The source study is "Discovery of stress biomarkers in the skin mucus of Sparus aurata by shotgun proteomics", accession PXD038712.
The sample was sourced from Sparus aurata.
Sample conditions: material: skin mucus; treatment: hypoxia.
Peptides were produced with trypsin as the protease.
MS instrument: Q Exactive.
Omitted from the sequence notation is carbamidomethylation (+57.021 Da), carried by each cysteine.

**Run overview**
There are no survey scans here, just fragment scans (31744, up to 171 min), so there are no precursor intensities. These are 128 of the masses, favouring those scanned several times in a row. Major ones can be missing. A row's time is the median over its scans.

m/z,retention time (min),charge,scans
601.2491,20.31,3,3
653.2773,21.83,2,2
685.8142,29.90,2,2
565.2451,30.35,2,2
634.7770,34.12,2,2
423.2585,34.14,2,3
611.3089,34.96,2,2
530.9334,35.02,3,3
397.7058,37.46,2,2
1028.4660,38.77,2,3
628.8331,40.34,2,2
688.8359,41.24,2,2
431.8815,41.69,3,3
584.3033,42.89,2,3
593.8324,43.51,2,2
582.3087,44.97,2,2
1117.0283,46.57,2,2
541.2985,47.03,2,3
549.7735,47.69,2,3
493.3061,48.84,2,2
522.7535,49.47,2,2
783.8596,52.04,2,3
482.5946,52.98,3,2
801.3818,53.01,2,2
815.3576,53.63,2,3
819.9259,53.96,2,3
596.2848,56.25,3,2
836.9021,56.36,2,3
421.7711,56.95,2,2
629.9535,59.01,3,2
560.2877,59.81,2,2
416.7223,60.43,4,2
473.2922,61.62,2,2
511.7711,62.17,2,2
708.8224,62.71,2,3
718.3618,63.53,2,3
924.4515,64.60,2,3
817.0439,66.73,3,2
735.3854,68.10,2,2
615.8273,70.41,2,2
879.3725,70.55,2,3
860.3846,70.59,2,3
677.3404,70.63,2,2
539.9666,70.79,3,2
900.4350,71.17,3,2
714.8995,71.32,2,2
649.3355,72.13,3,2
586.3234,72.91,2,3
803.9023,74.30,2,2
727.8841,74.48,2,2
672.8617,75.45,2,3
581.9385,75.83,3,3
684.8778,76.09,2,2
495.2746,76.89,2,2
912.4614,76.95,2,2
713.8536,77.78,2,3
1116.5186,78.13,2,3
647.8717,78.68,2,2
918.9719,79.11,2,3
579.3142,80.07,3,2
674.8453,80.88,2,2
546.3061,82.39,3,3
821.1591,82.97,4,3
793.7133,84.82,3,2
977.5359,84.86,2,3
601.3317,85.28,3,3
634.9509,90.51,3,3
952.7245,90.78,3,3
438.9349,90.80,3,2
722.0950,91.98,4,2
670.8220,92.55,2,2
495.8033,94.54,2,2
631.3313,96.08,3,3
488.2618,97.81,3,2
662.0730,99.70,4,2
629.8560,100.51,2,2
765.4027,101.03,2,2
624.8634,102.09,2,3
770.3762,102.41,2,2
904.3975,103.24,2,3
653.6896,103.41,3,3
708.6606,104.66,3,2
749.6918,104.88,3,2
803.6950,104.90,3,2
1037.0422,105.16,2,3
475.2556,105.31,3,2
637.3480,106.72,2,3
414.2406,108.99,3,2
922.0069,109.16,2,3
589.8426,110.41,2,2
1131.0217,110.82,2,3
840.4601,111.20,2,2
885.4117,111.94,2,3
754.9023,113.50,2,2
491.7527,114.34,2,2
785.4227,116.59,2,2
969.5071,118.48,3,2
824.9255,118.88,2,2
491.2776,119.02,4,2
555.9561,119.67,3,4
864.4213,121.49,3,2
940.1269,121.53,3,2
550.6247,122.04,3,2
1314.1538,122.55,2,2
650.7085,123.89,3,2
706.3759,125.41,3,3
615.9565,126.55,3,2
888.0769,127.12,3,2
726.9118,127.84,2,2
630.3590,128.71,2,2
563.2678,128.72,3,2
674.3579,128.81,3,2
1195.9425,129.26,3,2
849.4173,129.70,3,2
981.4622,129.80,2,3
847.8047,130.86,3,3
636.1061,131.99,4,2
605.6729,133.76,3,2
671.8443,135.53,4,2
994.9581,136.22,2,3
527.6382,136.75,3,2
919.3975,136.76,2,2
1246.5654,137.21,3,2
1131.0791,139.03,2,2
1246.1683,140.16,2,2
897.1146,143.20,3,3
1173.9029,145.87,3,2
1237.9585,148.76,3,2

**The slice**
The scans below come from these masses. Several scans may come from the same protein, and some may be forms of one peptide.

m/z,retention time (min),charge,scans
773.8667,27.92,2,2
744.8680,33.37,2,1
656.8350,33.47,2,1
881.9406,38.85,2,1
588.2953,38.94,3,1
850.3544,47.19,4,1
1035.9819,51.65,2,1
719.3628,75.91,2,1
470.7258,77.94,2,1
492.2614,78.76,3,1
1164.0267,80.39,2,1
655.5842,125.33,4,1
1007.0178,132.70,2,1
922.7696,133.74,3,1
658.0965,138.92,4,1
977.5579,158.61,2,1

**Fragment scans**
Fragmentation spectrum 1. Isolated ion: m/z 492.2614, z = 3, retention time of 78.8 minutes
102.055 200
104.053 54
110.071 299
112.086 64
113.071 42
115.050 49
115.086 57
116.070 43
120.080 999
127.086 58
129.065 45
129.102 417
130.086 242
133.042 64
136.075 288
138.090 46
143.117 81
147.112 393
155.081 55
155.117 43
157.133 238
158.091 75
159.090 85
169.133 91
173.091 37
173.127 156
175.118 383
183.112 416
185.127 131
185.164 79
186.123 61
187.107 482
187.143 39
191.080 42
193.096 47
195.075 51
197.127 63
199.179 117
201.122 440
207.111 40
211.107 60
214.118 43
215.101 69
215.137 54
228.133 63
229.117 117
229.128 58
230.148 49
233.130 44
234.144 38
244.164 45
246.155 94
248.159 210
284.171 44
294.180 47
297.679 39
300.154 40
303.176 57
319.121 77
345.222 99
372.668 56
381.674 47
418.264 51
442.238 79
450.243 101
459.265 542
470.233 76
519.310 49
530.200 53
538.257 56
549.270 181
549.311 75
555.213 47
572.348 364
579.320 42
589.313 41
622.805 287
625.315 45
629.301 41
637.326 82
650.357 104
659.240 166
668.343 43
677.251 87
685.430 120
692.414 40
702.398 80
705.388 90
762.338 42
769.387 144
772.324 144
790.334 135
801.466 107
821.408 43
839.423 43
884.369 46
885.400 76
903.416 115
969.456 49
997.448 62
Best match: EM(+15.99)DREILINVAR [99%]
From: Chaperonin containing TCP1, subunit 6A (zeta 1) (CCT6B, A0A671X5C7)
Ions assigned: 102.06 = a1, 104.05 = immonium M, 112.09 = immonium R-17, 158.09 = y1-17, 175.12 = y1, 229.13 = y2-17, 246.16 = y2, 345.22 = y3, 442.24 = y4-17, 459.27 = y4, 530.20 = b4-18, 572.35 = y5, 659.24 = b5-18, 677.25 = b5, 685.43 = y6, 762.34 = a6, 772.32 = b6-18, 790.33 = b6, 839.42 = b7-64, 885.40 = b7-18, 903.42 = b7

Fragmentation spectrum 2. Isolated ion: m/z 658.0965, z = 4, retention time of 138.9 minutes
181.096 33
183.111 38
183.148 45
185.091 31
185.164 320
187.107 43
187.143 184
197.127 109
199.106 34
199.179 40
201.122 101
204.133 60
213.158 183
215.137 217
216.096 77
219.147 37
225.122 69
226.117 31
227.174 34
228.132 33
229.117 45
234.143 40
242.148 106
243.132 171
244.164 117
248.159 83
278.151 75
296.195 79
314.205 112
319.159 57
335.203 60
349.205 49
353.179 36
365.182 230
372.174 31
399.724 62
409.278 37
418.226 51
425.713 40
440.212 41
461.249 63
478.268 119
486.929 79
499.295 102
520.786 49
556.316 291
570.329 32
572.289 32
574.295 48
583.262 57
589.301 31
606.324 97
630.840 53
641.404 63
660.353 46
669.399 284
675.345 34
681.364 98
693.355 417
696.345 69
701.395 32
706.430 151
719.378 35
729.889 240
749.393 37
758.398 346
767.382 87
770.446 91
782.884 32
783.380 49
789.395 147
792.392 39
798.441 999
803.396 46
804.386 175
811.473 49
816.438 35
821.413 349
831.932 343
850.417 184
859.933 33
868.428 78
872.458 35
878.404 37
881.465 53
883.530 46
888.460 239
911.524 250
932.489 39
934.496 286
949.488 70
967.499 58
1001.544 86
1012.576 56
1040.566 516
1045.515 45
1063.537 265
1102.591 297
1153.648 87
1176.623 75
Best match: MSLHNLATVFGPTLLRPSESETTK [99%]
From: ABR activator of RhoGEF and GTPase (ABR, A0A671YJU5)
Ions assigned: 248.16 = y2, 349.21 = y3, 425.71 = b8-18^2, 486.93 = y13^3, 574.30 = y10^2, 583.26 = b5, 630.84 = y11^2, 681.36 = y12^2, 696.35 = b6, 729.89 = y13^2, 749.39 = y14-18^2, 758.40 = y14^2, 767.38 = b7, 831.93 = y15^2, 850.42 = b8-18, 868.43 = b8, 872.46 = y16-18^2, 878.40 = y8, 881.47 = y16^2, 949.49 = b9-18, 967.50 = b9

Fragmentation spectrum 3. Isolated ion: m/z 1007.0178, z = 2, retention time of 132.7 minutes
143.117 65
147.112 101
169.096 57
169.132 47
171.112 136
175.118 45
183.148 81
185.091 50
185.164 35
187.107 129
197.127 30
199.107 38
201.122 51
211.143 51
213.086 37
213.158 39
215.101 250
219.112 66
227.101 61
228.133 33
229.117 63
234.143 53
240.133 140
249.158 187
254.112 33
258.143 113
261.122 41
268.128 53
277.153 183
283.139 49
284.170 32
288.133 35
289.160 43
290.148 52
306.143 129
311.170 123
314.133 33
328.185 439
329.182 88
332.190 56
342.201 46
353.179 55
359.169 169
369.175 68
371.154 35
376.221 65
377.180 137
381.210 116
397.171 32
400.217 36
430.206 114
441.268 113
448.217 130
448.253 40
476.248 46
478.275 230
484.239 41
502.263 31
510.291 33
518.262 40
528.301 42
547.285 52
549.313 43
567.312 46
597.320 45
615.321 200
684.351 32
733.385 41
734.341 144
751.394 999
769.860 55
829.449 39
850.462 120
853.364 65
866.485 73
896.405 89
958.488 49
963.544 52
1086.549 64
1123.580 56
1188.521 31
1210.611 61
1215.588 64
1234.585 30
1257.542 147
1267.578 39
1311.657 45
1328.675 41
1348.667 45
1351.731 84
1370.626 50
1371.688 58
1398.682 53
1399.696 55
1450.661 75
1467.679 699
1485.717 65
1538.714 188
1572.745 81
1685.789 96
Best match: DVILSSSTSCLVPSSVFSK [99%]
From: Crystallin, lambda 1 (CRYL1, A0A671UE50)
Ions assigned: 147.11 = y1, 187.11 = a2, 215.10 = b2, 234.14 = y2, 328.19 = b3, 381.21 = y3, 441.27 = b4, 510.29 = b5-18, 518.26 = internal PSSVF, 528.30 = b5, 567.31 = y5, 597.32 = b6-18, 684.35 = b7-18, 733.39 = y7-18, 751.39 = y7, 850.46 = y8, 963.54 = y9, 1123.58 = y10, 1210.61 = y11, 1311.66 = y12, 1398.68 = y13, 1399.70 = y13 13C, 1485.72 = y14, 1572.75 = y15

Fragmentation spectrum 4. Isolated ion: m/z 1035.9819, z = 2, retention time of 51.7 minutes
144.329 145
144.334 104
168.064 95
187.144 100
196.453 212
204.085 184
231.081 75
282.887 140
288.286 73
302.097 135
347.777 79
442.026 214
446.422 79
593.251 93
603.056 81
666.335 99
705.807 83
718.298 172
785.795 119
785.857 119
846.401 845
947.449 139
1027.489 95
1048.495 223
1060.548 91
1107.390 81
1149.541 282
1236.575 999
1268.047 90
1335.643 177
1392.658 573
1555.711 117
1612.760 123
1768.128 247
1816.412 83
Best match: TLDEGYGVSTTTPSTSNANR [90%]
From: General transcription factor IIH subunit 1 (GTF2H1, A0A671WR13)
Ions assigned: 187.14 = a2, 302.10 = internal DEG, 718.30 = b7-18, 846.40 = y8, 947.45 = y9, 1048.50 = y10, 1149.54 = y11, 1236.58 = y12, 1335.64 = y13, 1392.66 = y14, 1612.76 = y16

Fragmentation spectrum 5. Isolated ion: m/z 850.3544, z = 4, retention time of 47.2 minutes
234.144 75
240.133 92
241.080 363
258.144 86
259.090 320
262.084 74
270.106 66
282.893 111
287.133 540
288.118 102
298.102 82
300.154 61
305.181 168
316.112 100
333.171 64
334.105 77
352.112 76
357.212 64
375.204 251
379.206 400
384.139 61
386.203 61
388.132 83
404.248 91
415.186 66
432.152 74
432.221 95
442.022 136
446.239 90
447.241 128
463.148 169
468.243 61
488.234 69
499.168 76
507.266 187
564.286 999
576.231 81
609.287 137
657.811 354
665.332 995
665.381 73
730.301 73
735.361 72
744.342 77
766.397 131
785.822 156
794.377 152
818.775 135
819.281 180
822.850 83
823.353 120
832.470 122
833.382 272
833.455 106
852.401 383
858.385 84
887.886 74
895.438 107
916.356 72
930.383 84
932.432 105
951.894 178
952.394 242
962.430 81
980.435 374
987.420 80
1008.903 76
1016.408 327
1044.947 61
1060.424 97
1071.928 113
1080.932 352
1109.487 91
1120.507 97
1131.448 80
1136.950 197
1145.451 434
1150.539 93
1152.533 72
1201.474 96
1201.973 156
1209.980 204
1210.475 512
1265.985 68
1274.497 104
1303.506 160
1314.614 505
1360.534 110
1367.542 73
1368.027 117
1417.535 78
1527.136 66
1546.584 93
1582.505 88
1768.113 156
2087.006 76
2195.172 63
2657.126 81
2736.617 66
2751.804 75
Best match: VKEEEENEDEEQREEEEEEEGETGQFGR [99%]
From: protein-tyrosine-phosphatase (ptpn7, A0A671U557)
Ions assigned: 270.11 = internal GET-18, 287.13 = internal TGQ, 288.12 = internal GET, 298.10 = internal EEG-18, 316.11 = internal EEG, 333.17 = y6^2, 357.21 = b3, 379.21 = y3, 388.13 = internal EEE, 468.24 = b4-18, 507.27 = y4, 564.29 = y5, 665.33 = y6, 744.34 = b6, 794.38 = y7, 822.85 = b13^2, 823.35 = b13^2 13C, 833.38 = y8-18, 858.39 = b7, 951.89 = b15^2, 952.39 = b15^2 13C, 962.43 = y9-18, 980.44 = y9, 987.42 = b8, 1016.41 = b16^2, 1071.93 = b17-18^2, 1080.93 = b17^2, 1109.49 = y10, 1136.95 = b18-17^2, 1145.45 = b18^2, 1201.47 = b19-17^2, 1201.97 = b19-17^2 13C, 1209.98 = b19^2, 1210.48 = b19^2 13C, 1265.99 = b20-17^2, 1274.50 = b20^2, 1360.53 = b11, 1367.54 = b22^2

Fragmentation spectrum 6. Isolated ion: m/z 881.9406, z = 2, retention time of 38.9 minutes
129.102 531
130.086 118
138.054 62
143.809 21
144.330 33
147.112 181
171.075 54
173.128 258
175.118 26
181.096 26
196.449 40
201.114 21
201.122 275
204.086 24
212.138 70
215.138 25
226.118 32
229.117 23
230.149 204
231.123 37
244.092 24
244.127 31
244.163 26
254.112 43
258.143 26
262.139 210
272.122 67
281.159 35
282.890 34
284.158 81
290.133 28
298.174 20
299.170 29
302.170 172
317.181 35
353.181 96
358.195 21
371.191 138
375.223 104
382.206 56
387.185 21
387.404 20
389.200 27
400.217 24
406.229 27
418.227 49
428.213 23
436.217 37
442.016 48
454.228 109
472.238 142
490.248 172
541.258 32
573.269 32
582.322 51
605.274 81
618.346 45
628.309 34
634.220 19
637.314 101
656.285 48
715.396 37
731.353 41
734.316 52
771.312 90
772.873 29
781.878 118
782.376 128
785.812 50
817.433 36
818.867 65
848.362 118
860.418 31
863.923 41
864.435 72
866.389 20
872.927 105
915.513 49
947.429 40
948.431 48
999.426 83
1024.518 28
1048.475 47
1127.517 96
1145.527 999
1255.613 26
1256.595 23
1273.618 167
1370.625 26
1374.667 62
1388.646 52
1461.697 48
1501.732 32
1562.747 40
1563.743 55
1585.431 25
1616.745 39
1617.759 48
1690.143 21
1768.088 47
Best match: SLTSTKPTVNEDDLDK [99%]
From: a variant or close relative of vesicle-fusing ATPase (VPS4B, A0A671YY05)
Ions assigned: 129.10 = y1-18, 130.09 = y1-17, 147.11 = y1, 173.13 = a2, 201.12 = b2, 212.14 = internal TK-18, 215.14 = internal LT, 229.12 = internal DL, 230.15 = internal TK, 244.09 = internal NE, 244.13 = y2-18, 262.14 = y2, 272.12 = internal TST-18, 284.16 = b3-18, 290.13 = internal TST, 298.17 = internal PTV, 299.17 = internal STK-18, 302.17 = b3, 317.18 = internal STK, 358.20 = y3-17, 371.19 = b4-18, 375.22 = y3, 389.20 = b4, 418.23 = internal TSTK, 472.24 = b5-18, 490.25 = b5, 541.26 = internal PTVNE, 573.27 = y10^2, 605.27 = y5, 618.35 = b6, 628.31 = b12-18^2, 637.31 = b12^2, 656.29 = internal PTVNED, 715.40 = b7, 731.35 = y13^2, 734.32 = y6, 772.87 = y14-18^2, 781.88 = y14^2, 782.38 = y14^2 13C, 848.36 = y7, 872.93 = prec-18^2, 915.51 = b9, 947.43 = y8, 948.43 = y8 13C, 1048.48 = y9, 1127.52 = y10-18, 1145.53 = y10, 1255.61 = b12-18, 1256.60 = b12-17, 1273.62 = b12, 1370.63 = b13-18, 1374.67 = y12, 1388.65 = b13, 1461.70 = y13, 1501.73 = b14, 1562.75 = y14, 1563.74 = y14 13C, 1616.75 = b15, 1617.76 = b15 13C

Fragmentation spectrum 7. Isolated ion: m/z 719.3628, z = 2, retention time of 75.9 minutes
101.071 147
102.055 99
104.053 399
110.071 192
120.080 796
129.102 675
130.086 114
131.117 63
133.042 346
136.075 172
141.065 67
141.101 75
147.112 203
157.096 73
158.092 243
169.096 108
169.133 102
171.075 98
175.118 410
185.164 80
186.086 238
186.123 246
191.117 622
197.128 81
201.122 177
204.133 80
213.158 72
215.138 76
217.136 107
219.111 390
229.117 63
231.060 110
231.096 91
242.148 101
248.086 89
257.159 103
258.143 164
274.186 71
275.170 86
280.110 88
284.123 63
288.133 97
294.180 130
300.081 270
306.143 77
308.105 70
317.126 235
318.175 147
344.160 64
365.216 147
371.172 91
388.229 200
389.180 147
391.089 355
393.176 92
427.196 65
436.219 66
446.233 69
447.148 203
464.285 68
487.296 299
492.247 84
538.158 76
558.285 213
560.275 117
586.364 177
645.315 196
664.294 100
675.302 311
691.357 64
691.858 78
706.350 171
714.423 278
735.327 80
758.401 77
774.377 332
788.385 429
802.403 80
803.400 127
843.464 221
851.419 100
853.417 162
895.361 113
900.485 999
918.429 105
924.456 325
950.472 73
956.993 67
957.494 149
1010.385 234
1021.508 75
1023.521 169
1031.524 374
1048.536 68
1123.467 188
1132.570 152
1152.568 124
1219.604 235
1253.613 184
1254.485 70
Best match: AFSTMGEQVVNVR [99%]
From: tRNA selenocysteine 1-associated protein 1 (TRNAU1AP, A0A671VFW3)
Ions assigned: 101.07 = immonium Q, 102.06 = immonium E, 104.05 = immonium M, 120.08 = immonium F, 158.09 = y1-17, 175.12 = y1, 191.12 = a2, 219.11 = b2, 257.16 = y2-17, 274.19 = y2, 288.13 = b3-18, 306.14 = b3, 388.23 = y3, 389.18 = b4-18, 487.30 = y4, 586.36 = y5, 714.42 = y6, 843.46 = y7, 900.49 = y8, 1031.52 = y9, 1132.57 = y10, 1219.60 = y11
Likely also present: KVESCAVPPVAVCLSPADQK (3+, m/z 719.03): 147.11 = y1, 275.17 = y2, 558.29 = y5, 645.32 = y6, 758.40 = y7, 774.38 = b7, 918.43 = y8

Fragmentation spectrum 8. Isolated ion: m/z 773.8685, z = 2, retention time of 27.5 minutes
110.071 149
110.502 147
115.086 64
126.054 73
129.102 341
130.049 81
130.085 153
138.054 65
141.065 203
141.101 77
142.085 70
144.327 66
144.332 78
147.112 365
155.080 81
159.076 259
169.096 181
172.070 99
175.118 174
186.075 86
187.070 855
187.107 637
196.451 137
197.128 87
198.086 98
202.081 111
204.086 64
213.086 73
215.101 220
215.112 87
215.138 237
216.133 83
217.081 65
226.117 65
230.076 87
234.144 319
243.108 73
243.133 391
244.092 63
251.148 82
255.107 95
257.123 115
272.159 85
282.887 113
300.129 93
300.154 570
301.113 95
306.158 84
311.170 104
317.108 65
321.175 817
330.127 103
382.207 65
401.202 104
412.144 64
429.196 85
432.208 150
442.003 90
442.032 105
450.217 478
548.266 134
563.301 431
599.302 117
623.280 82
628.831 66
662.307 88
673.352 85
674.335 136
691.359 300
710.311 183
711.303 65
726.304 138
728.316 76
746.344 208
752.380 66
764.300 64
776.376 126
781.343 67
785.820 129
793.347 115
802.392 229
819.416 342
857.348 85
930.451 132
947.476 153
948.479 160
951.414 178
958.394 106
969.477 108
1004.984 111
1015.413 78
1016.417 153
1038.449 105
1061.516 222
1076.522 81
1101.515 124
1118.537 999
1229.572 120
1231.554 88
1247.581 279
Best match: GELEGNQQQLESSK [99%]
From: GRIP and coiled-coil domain containing 2 (GCC2, A0A671X7U7)
Ions assigned: 129.10 = y1-18, 130.09 = y1-17, 147.11 = y1, 159.08 = a2, 172.07 = internal GN, 187.07 = b2, 215.11 = internal NQ-28, 215.14 = internal EL-28, 216.13 = y2-18, 217.08 = internal ES, 234.14 = y2, 243.11 = internal NQ, 243.13 = internal EL, 257.12 = internal QQ, 272.16 = a3, 300.13 = internal GNQ, 300.15 = b3, 301.11 = internal EGN, 321.18 = y3, 401.20 = a4, 429.20 = b4, 432.21 = y4-18, 450.22 = y4, 563.30 = y5, 673.35 = y6-18, 674.34 = y6-17, 691.36 = y6, 710.31 = b7-18, 728.32 = b7, 802.39 = y7-17, 819.42 = y7, 930.45 = y8-17, 947.48 = y8, 948.48 = y8 13C, 1061.52 = y9, 1101.52 = y10-17, 1118.54 = y10, 1229.57 = y11-18, 1247.58 = y11
Likely also present: DVDNSGTM(+15.99)SSTEMR (2+, m/z 773.31): 175.12 = y1, 215.10 = b2, 306.16 = y2, 330.13 = b3, 623.28 = y5, 857.35 = y7, 958.39 = y8, 1015.41 = y9

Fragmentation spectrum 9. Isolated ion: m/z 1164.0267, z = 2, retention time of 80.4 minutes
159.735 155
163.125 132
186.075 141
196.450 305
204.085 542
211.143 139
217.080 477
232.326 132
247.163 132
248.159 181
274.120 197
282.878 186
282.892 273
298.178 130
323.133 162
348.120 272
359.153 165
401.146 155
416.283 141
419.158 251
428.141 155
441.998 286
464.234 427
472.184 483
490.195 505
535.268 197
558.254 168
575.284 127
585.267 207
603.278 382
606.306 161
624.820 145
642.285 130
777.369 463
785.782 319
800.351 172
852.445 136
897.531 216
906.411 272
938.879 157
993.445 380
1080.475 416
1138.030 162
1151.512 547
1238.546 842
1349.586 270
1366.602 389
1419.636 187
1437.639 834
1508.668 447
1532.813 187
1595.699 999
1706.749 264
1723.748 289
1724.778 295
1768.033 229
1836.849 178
Best match: SEMAALQSAAQSASSEGNAASETK picked at isotope +1 [99%]
From: GRIP and coiled-coil domain containing 2 (GCC2, A0A671X7U7)
Ions assigned: 217.08 = b2, 248.16 = y2, 274.12 = internal MAA, 348.12 = b3, 359.15 = internal AASE, 401.15 = b4-18, 419.16 = b4, 464.23 = y4, 472.18 = b5-18, 490.20 = b5, 535.27 = y5, 575.28 = a6, 585.27 = b6-18, 603.28 = b6, 606.31 = y6, 777.37 = y8, 800.35 = b8-18, 906.41 = y9, 993.45 = y10, 1080.48 = y11, 1151.51 = y12, 1238.55 = y13, 1349.59 = y14-17, 1366.60 = y14, 1419.64 = y15-18, 1437.64 = y15, 1508.67 = y16, 1595.70 = y17, 1706.75 = y18-17, 1836.85 = y19

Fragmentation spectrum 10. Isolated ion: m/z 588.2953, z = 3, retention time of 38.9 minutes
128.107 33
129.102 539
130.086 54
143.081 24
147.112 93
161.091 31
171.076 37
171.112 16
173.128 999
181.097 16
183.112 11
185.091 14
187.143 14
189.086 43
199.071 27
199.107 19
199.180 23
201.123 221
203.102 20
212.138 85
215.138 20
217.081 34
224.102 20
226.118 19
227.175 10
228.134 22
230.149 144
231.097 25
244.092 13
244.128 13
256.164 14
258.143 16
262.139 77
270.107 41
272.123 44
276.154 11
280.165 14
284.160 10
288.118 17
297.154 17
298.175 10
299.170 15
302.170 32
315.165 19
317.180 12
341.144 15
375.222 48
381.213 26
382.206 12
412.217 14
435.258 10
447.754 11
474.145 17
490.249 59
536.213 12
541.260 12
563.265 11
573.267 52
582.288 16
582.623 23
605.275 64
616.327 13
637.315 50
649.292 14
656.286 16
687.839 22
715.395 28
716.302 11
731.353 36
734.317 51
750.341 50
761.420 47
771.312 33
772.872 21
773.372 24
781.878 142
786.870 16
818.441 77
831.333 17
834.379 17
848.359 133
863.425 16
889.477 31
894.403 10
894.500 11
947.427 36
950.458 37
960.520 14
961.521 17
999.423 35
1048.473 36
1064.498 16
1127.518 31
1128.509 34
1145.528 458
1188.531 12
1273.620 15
The same neutral mass as scan 6, at another charge and at about the same time. Recurring here: that scan's y6, y7, y8, y9, y10, y10^2, y13^2 and y14^2.
Best match: SLTSTKPTVNEDDLDK [99%]
From: a variant or close relative of vesicle-fusing ATPase (VPS4B, A0A671YY05)
Ions assigned: 129.10 = y1-18, 130.09 = y1-17, 147.11 = y1, 161.09 = internal TS-28, 171.08 = internal TS-18, 171.11 = internal PT-28, 173.13 = a2, 181.10 = internal PT-18, 183.11 = b2-18, 187.14 = internal LT-28, 189.09 = internal TS, 199.11 = internal PT, 201.12 = b2, 212.14 = internal TK-18, 215.14 = internal LT, 230.15 = internal TK, 244.09 = internal NE, 244.13 = y2-18, 262.14 = y2, 280.17 = internal PTV-18, 284.16 = b3-18, 297.15 = internal TVN-18, 298.18 = internal PTV, 299.17 = internal STK-18, 302.17 = b3, 315.17 = internal TVN, 317.18 = internal STK, 375.22 = y3, 412.22 = internal PTVN, 474.15 = internal NEDD, 490.25 = b5, 541.26 = internal PTVNE, 573.27 = y10^2, 582.29 = prec-18^3, 582.62 = prec-18^3 13C, 605.28 = y5, 637.32 = b12^2, 656.29 = internal PTVNED, 687.84 = y12^2, 715.40 = b7, 716.30 = y6-18, 731.35 = y13^2, 734.32 = y6, 772.87 = y14-18^2, 773.37 = y14-17^2, 781.88 = y14^2, 831.33 = y7-17, 848.36 = y7, 947.43 = y8, 1048.47 = y9, 1127.52 = y10-18, 1128.51 = y10-17, 1145.53 = y10, 1273.62 = b12

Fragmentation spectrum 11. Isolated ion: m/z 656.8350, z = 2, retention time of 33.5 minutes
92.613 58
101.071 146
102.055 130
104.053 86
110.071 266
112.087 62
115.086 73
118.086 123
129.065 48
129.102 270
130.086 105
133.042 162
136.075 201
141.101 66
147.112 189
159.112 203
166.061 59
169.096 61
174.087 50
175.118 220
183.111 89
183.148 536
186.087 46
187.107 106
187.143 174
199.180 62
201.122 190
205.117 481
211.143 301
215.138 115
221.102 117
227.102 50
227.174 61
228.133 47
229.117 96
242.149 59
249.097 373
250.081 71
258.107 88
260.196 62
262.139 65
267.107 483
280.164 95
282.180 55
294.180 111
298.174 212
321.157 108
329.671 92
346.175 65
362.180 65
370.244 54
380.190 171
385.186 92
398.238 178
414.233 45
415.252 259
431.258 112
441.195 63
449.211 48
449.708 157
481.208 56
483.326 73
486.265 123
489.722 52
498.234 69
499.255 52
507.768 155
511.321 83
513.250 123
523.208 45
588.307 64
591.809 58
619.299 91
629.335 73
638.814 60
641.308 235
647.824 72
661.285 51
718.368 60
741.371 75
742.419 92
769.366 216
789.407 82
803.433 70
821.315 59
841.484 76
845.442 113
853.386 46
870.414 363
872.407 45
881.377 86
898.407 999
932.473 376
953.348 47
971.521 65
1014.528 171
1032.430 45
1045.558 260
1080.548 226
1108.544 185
Best match: EHLSSQVDQLR picked at isotope +1 [99%]
From: GRIP and coiled-coil domain containing 2 (GCC2, A0A671X7U7)
Ions assigned: 101.07 = immonium Q, 102.06 = a1, 110.07 = immonium H, 112.09 = immonium R-17, 175.12 = y1, 249.10 = b2-18, 267.11 = b2, 362.18 = b3-18, 380.19 = b3, 449.21 = b4-18, 591.81 = y10^2, 647.82 = prec-17^2, 845.44 = y7, 932.47 = y8, 1045.56 = y9

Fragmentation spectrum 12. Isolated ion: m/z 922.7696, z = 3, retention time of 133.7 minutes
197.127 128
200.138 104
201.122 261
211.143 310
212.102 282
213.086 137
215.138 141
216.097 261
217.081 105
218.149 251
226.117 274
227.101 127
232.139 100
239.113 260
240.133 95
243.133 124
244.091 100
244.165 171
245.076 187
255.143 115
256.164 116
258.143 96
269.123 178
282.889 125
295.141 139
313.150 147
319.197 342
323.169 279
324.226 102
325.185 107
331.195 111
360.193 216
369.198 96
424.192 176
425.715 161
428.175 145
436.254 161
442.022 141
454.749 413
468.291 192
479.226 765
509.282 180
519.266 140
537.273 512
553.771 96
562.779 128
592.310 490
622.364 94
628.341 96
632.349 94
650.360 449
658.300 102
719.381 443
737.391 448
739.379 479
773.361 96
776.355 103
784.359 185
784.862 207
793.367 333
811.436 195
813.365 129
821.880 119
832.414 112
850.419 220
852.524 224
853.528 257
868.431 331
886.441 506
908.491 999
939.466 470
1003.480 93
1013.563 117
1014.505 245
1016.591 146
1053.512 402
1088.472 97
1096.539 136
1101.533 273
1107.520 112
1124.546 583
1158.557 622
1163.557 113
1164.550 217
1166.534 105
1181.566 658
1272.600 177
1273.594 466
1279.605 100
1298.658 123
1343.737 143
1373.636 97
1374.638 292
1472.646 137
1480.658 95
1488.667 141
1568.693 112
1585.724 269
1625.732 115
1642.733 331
Best match: no peptide assigned

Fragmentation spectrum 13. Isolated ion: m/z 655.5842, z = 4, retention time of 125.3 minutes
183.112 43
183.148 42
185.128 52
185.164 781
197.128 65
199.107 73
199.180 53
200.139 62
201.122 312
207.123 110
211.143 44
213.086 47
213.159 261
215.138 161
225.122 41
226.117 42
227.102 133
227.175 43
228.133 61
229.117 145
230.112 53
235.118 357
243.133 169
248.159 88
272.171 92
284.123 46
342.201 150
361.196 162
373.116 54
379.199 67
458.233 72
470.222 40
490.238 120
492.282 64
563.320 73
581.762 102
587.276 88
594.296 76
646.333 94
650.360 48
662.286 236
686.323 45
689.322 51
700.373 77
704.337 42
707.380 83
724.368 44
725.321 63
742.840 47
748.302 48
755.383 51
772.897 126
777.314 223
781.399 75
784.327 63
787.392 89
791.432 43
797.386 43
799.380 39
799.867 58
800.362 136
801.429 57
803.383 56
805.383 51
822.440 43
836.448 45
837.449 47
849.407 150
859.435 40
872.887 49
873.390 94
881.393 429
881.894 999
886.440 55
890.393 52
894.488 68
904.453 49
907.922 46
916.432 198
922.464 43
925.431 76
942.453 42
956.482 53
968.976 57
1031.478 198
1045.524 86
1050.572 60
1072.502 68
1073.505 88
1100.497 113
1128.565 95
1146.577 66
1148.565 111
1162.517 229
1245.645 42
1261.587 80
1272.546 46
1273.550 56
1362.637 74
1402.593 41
Best match: LVELVPHPETAATVMDDTHALMTK [99%]
From: Crystallin, lambda 1 (CRYL1, A0A671UE50)
Ions assigned: 185.16 = a2, 213.16 = b2, 248.16 = y2, 342.20 = b3, 379.20 = y3, 470.22 = internal PETAA, 492.28 = y4, 563.32 = y5, 581.76 = y10^2, 689.32 = y19^3, 700.37 = y6, 801.43 = y7, 803.38 = y15^2, 907.92 = y17-17^2, 916.43 = y17^2, 1031.48 = y9, 1162.52 = y10, 1261.59 = y11, 1362.64 = y12

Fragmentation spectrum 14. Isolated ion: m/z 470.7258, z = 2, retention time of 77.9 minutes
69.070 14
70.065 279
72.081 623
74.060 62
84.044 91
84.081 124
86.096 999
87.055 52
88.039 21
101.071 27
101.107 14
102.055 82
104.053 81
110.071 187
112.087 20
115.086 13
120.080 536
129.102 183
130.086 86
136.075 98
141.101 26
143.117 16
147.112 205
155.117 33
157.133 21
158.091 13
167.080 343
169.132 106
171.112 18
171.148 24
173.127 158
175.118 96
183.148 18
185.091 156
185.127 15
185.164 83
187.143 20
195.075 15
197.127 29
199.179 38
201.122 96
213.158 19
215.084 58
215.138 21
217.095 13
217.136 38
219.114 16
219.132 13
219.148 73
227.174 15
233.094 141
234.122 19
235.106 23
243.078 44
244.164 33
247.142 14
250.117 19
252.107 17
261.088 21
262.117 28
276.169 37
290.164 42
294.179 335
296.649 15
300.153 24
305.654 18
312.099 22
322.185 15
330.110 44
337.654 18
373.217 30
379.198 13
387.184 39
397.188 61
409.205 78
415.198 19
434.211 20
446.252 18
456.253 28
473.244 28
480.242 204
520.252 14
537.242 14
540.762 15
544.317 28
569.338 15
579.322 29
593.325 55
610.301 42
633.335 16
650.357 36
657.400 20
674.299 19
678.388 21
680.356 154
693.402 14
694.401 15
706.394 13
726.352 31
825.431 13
Best match: EMSLADFK [99%]
From: Thioredoxin-dependent peroxide reductase, mitochondrial (PRDX3, A0A671XM95)
Ions assigned: 84.04 = immonium E-18, 84.08 = immonium K-17, 86.10 = immonium L/I, 88.04 = immonium D, 101.11 = immonium K, 102.06 = a1, 104.05 = immonium M, 120.08 = immonium F, 129.10 = y1-18, 130.09 = y1-17, 147.11 = y1, 157.13 = internal LA-28, 173.13 = internal SL-28, 185.13 = internal LA, 201.12 = internal SL, 233.09 = a2, 243.08 = b2-18, 261.09 = b2, 276.17 = y2-18, 294.18 = y2, 300.15 = internal LAD, 330.11 = b3-18, 387.18 = internal SLAD, 409.21 = y3, 480.24 = y4, 593.33 = y5, 680.36 = y6

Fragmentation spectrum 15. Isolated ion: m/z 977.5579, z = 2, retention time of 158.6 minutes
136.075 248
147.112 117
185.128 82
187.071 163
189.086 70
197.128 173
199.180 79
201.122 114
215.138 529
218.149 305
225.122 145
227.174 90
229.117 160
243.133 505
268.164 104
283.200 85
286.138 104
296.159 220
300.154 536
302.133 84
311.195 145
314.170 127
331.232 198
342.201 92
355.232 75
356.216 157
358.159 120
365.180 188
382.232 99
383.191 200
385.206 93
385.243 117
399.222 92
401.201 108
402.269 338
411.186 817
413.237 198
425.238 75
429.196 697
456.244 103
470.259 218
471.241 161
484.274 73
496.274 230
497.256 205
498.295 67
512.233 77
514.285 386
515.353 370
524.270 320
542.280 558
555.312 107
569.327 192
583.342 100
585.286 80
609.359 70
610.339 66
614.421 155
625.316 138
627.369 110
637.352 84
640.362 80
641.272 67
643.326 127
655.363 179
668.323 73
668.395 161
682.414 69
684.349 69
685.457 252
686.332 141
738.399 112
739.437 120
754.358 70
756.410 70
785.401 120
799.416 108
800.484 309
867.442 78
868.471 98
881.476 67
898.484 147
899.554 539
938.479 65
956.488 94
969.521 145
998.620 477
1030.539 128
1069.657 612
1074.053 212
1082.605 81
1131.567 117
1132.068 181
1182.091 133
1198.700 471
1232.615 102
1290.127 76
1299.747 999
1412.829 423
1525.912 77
Best match: ELADLLTEAVVDAVLAIAK [99%]
From: Chaperonin containing TCP1, subunit 6A (zeta 1) (CCT6B, A0A671X5C7)
Ions assigned: 147.11 = y1, 185.13 = internal LA, 187.07 = internal AD, 199.18 = internal LL-28, 201.12 = y2-17, 215.14 = a2, 218.15 = y2, 225.12 = b2-18, 227.17 = internal LL, 229.12 = internal DL, 243.13 = b2, 286.14 = internal VDA, 296.16 = b3-18, 300.15 = internal LAD, 302.13 = internal TEA, 314.17 = b3, 331.23 = y3, 342.20 = internal DLL, 355.23 = internal AVLA, 385.21 = internal AVVD, 385.24 = y4-17, 399.22 = internal EAVV, 401.20 = a4, 402.27 = y4, 411.19 = b4-18, 413.24 = internal LADL, 429.20 = b4, 514.29 = a5, 515.35 = y5, 524.27 = b5-18, 542.28 = b5, 614.42 = y6, 627.37 = a6, 637.35 = b6-18, 655.36 = b6, 685.46 = y7, 738.40 = b7-18, 756.41 = b7, 800.48 = y8, 867.44 = b8-18, 899.55 = y9, 938.48 = b9-18, 956.49 = b9, 998.62 = y10, 1069.66 = y11, 1198.70 = y12, 1299.75 = y13, 1412.83 = y14, 1525.91 = y15

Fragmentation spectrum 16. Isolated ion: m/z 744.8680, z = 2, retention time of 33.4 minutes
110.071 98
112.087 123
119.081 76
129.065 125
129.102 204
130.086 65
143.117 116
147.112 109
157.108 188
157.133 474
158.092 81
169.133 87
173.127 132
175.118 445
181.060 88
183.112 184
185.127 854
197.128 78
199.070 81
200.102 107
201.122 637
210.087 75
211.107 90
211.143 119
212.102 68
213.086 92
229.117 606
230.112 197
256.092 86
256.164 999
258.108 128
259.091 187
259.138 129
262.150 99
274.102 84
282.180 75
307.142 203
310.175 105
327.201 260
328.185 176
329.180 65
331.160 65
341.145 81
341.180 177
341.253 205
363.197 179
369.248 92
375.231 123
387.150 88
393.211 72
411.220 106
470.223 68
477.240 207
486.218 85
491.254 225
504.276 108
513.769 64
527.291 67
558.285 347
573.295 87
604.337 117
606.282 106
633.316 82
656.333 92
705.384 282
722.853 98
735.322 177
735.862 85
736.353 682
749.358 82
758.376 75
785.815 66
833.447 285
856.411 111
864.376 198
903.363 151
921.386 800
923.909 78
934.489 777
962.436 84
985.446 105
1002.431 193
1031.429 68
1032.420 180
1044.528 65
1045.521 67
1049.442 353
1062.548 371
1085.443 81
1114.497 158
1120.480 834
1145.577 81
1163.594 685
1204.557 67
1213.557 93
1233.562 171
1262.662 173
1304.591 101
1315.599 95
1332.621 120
Best match: LAAIAQGEEEGSGTR [99%]
From: GRIP and coiled-coil domain containing 2 (GCC2, A0A671X7U7)
Ions assigned: 112.09 = immonium R-17, 157.11 = y1-18, 157.13 = a2, 158.09 = y1-17, 175.12 = y1, 185.13 = b2, 256.09 = internal EGS-18, 256.16 = b3, 259.14 = y2-17, 274.10 = internal EGS, 327.20 = internal AAIA, 341.25 = a4, 369.25 = b4, 477.24 = y5, 606.28 = y6, 735.32 = y7, 735.86 = prec-18^2, 736.35 = prec-17^2, 921.39 = y9, 1031.43 = y10-18, 1032.42 = y10-17, 1049.44 = y10, 1120.48 = y11, 1213.56 = b13, 1233.56 = y12, 1304.59 = y13

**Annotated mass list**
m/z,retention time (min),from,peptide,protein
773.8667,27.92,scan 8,GELEGNQQQLESSK,GCC2
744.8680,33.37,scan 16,LAAIAQGEEEGSGTR,GCC2
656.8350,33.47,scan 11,EHLSSQVDQLR picked at isotope +1,GCC2
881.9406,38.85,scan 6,SLTSTKPTVNEDDLDK,a variant or close relative of VPS4B
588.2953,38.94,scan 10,SLTSTKPTVNEDDLDK,a variant or close relative of VPS4B
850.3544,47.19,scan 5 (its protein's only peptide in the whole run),VKEEEENEDEEQREEEEEEEGETGQFGR,ptpn7 (rests on one peptide)
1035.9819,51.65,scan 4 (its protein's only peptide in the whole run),TLDEGYGVSTTTPSTSNANR,GTF2H1 (rests on one peptide)
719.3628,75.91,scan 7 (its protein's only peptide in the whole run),AFSTMGEQVVNVR,TRNAU1AP (rests on one peptide)
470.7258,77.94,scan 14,EMSLADFK,PRDX3
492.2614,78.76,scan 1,EM(+15.99)DREILINVAR,CCT6B
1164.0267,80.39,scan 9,SEMAALQSAAQSASSEGNAASETK picked at isotope +1,GCC2
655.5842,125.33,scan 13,LVELVPHPETAATVMDDTHALMTK,CRYL1
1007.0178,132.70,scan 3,DVILSSSTSCLVPSSVFSK,CRYL1
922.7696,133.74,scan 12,unknown,-
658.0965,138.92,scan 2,MSLHNLATVFGPTLLRPSESETTK,ABR
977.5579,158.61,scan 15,ELADLLTEAVVDAVLAIAK,CCT6B

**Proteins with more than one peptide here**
- Scans 1 and 15: 2 peptides of Chaperonin containing TCP1, subunit 6A (zeta 1) (CCT6B, A0A671X5C7). These scans cover residues 155-166 and 176-194 of its 544 residues.
- Scans 3 and 13: 2 peptides of Crystallin, lambda 1 (CRYL1, A0A671UE50). These scans cover residues 116-134 and 155-178 of its 317 residues.
- Scans 8, 9, 11 and 16: 4 peptides of GRIP and coiled-coil domain containing 2 (GCC2, A0A671X7U7). These scans cover residues 884-907, 1208-1221, 1309-1319 and 1621-1635 of its 1650 residues.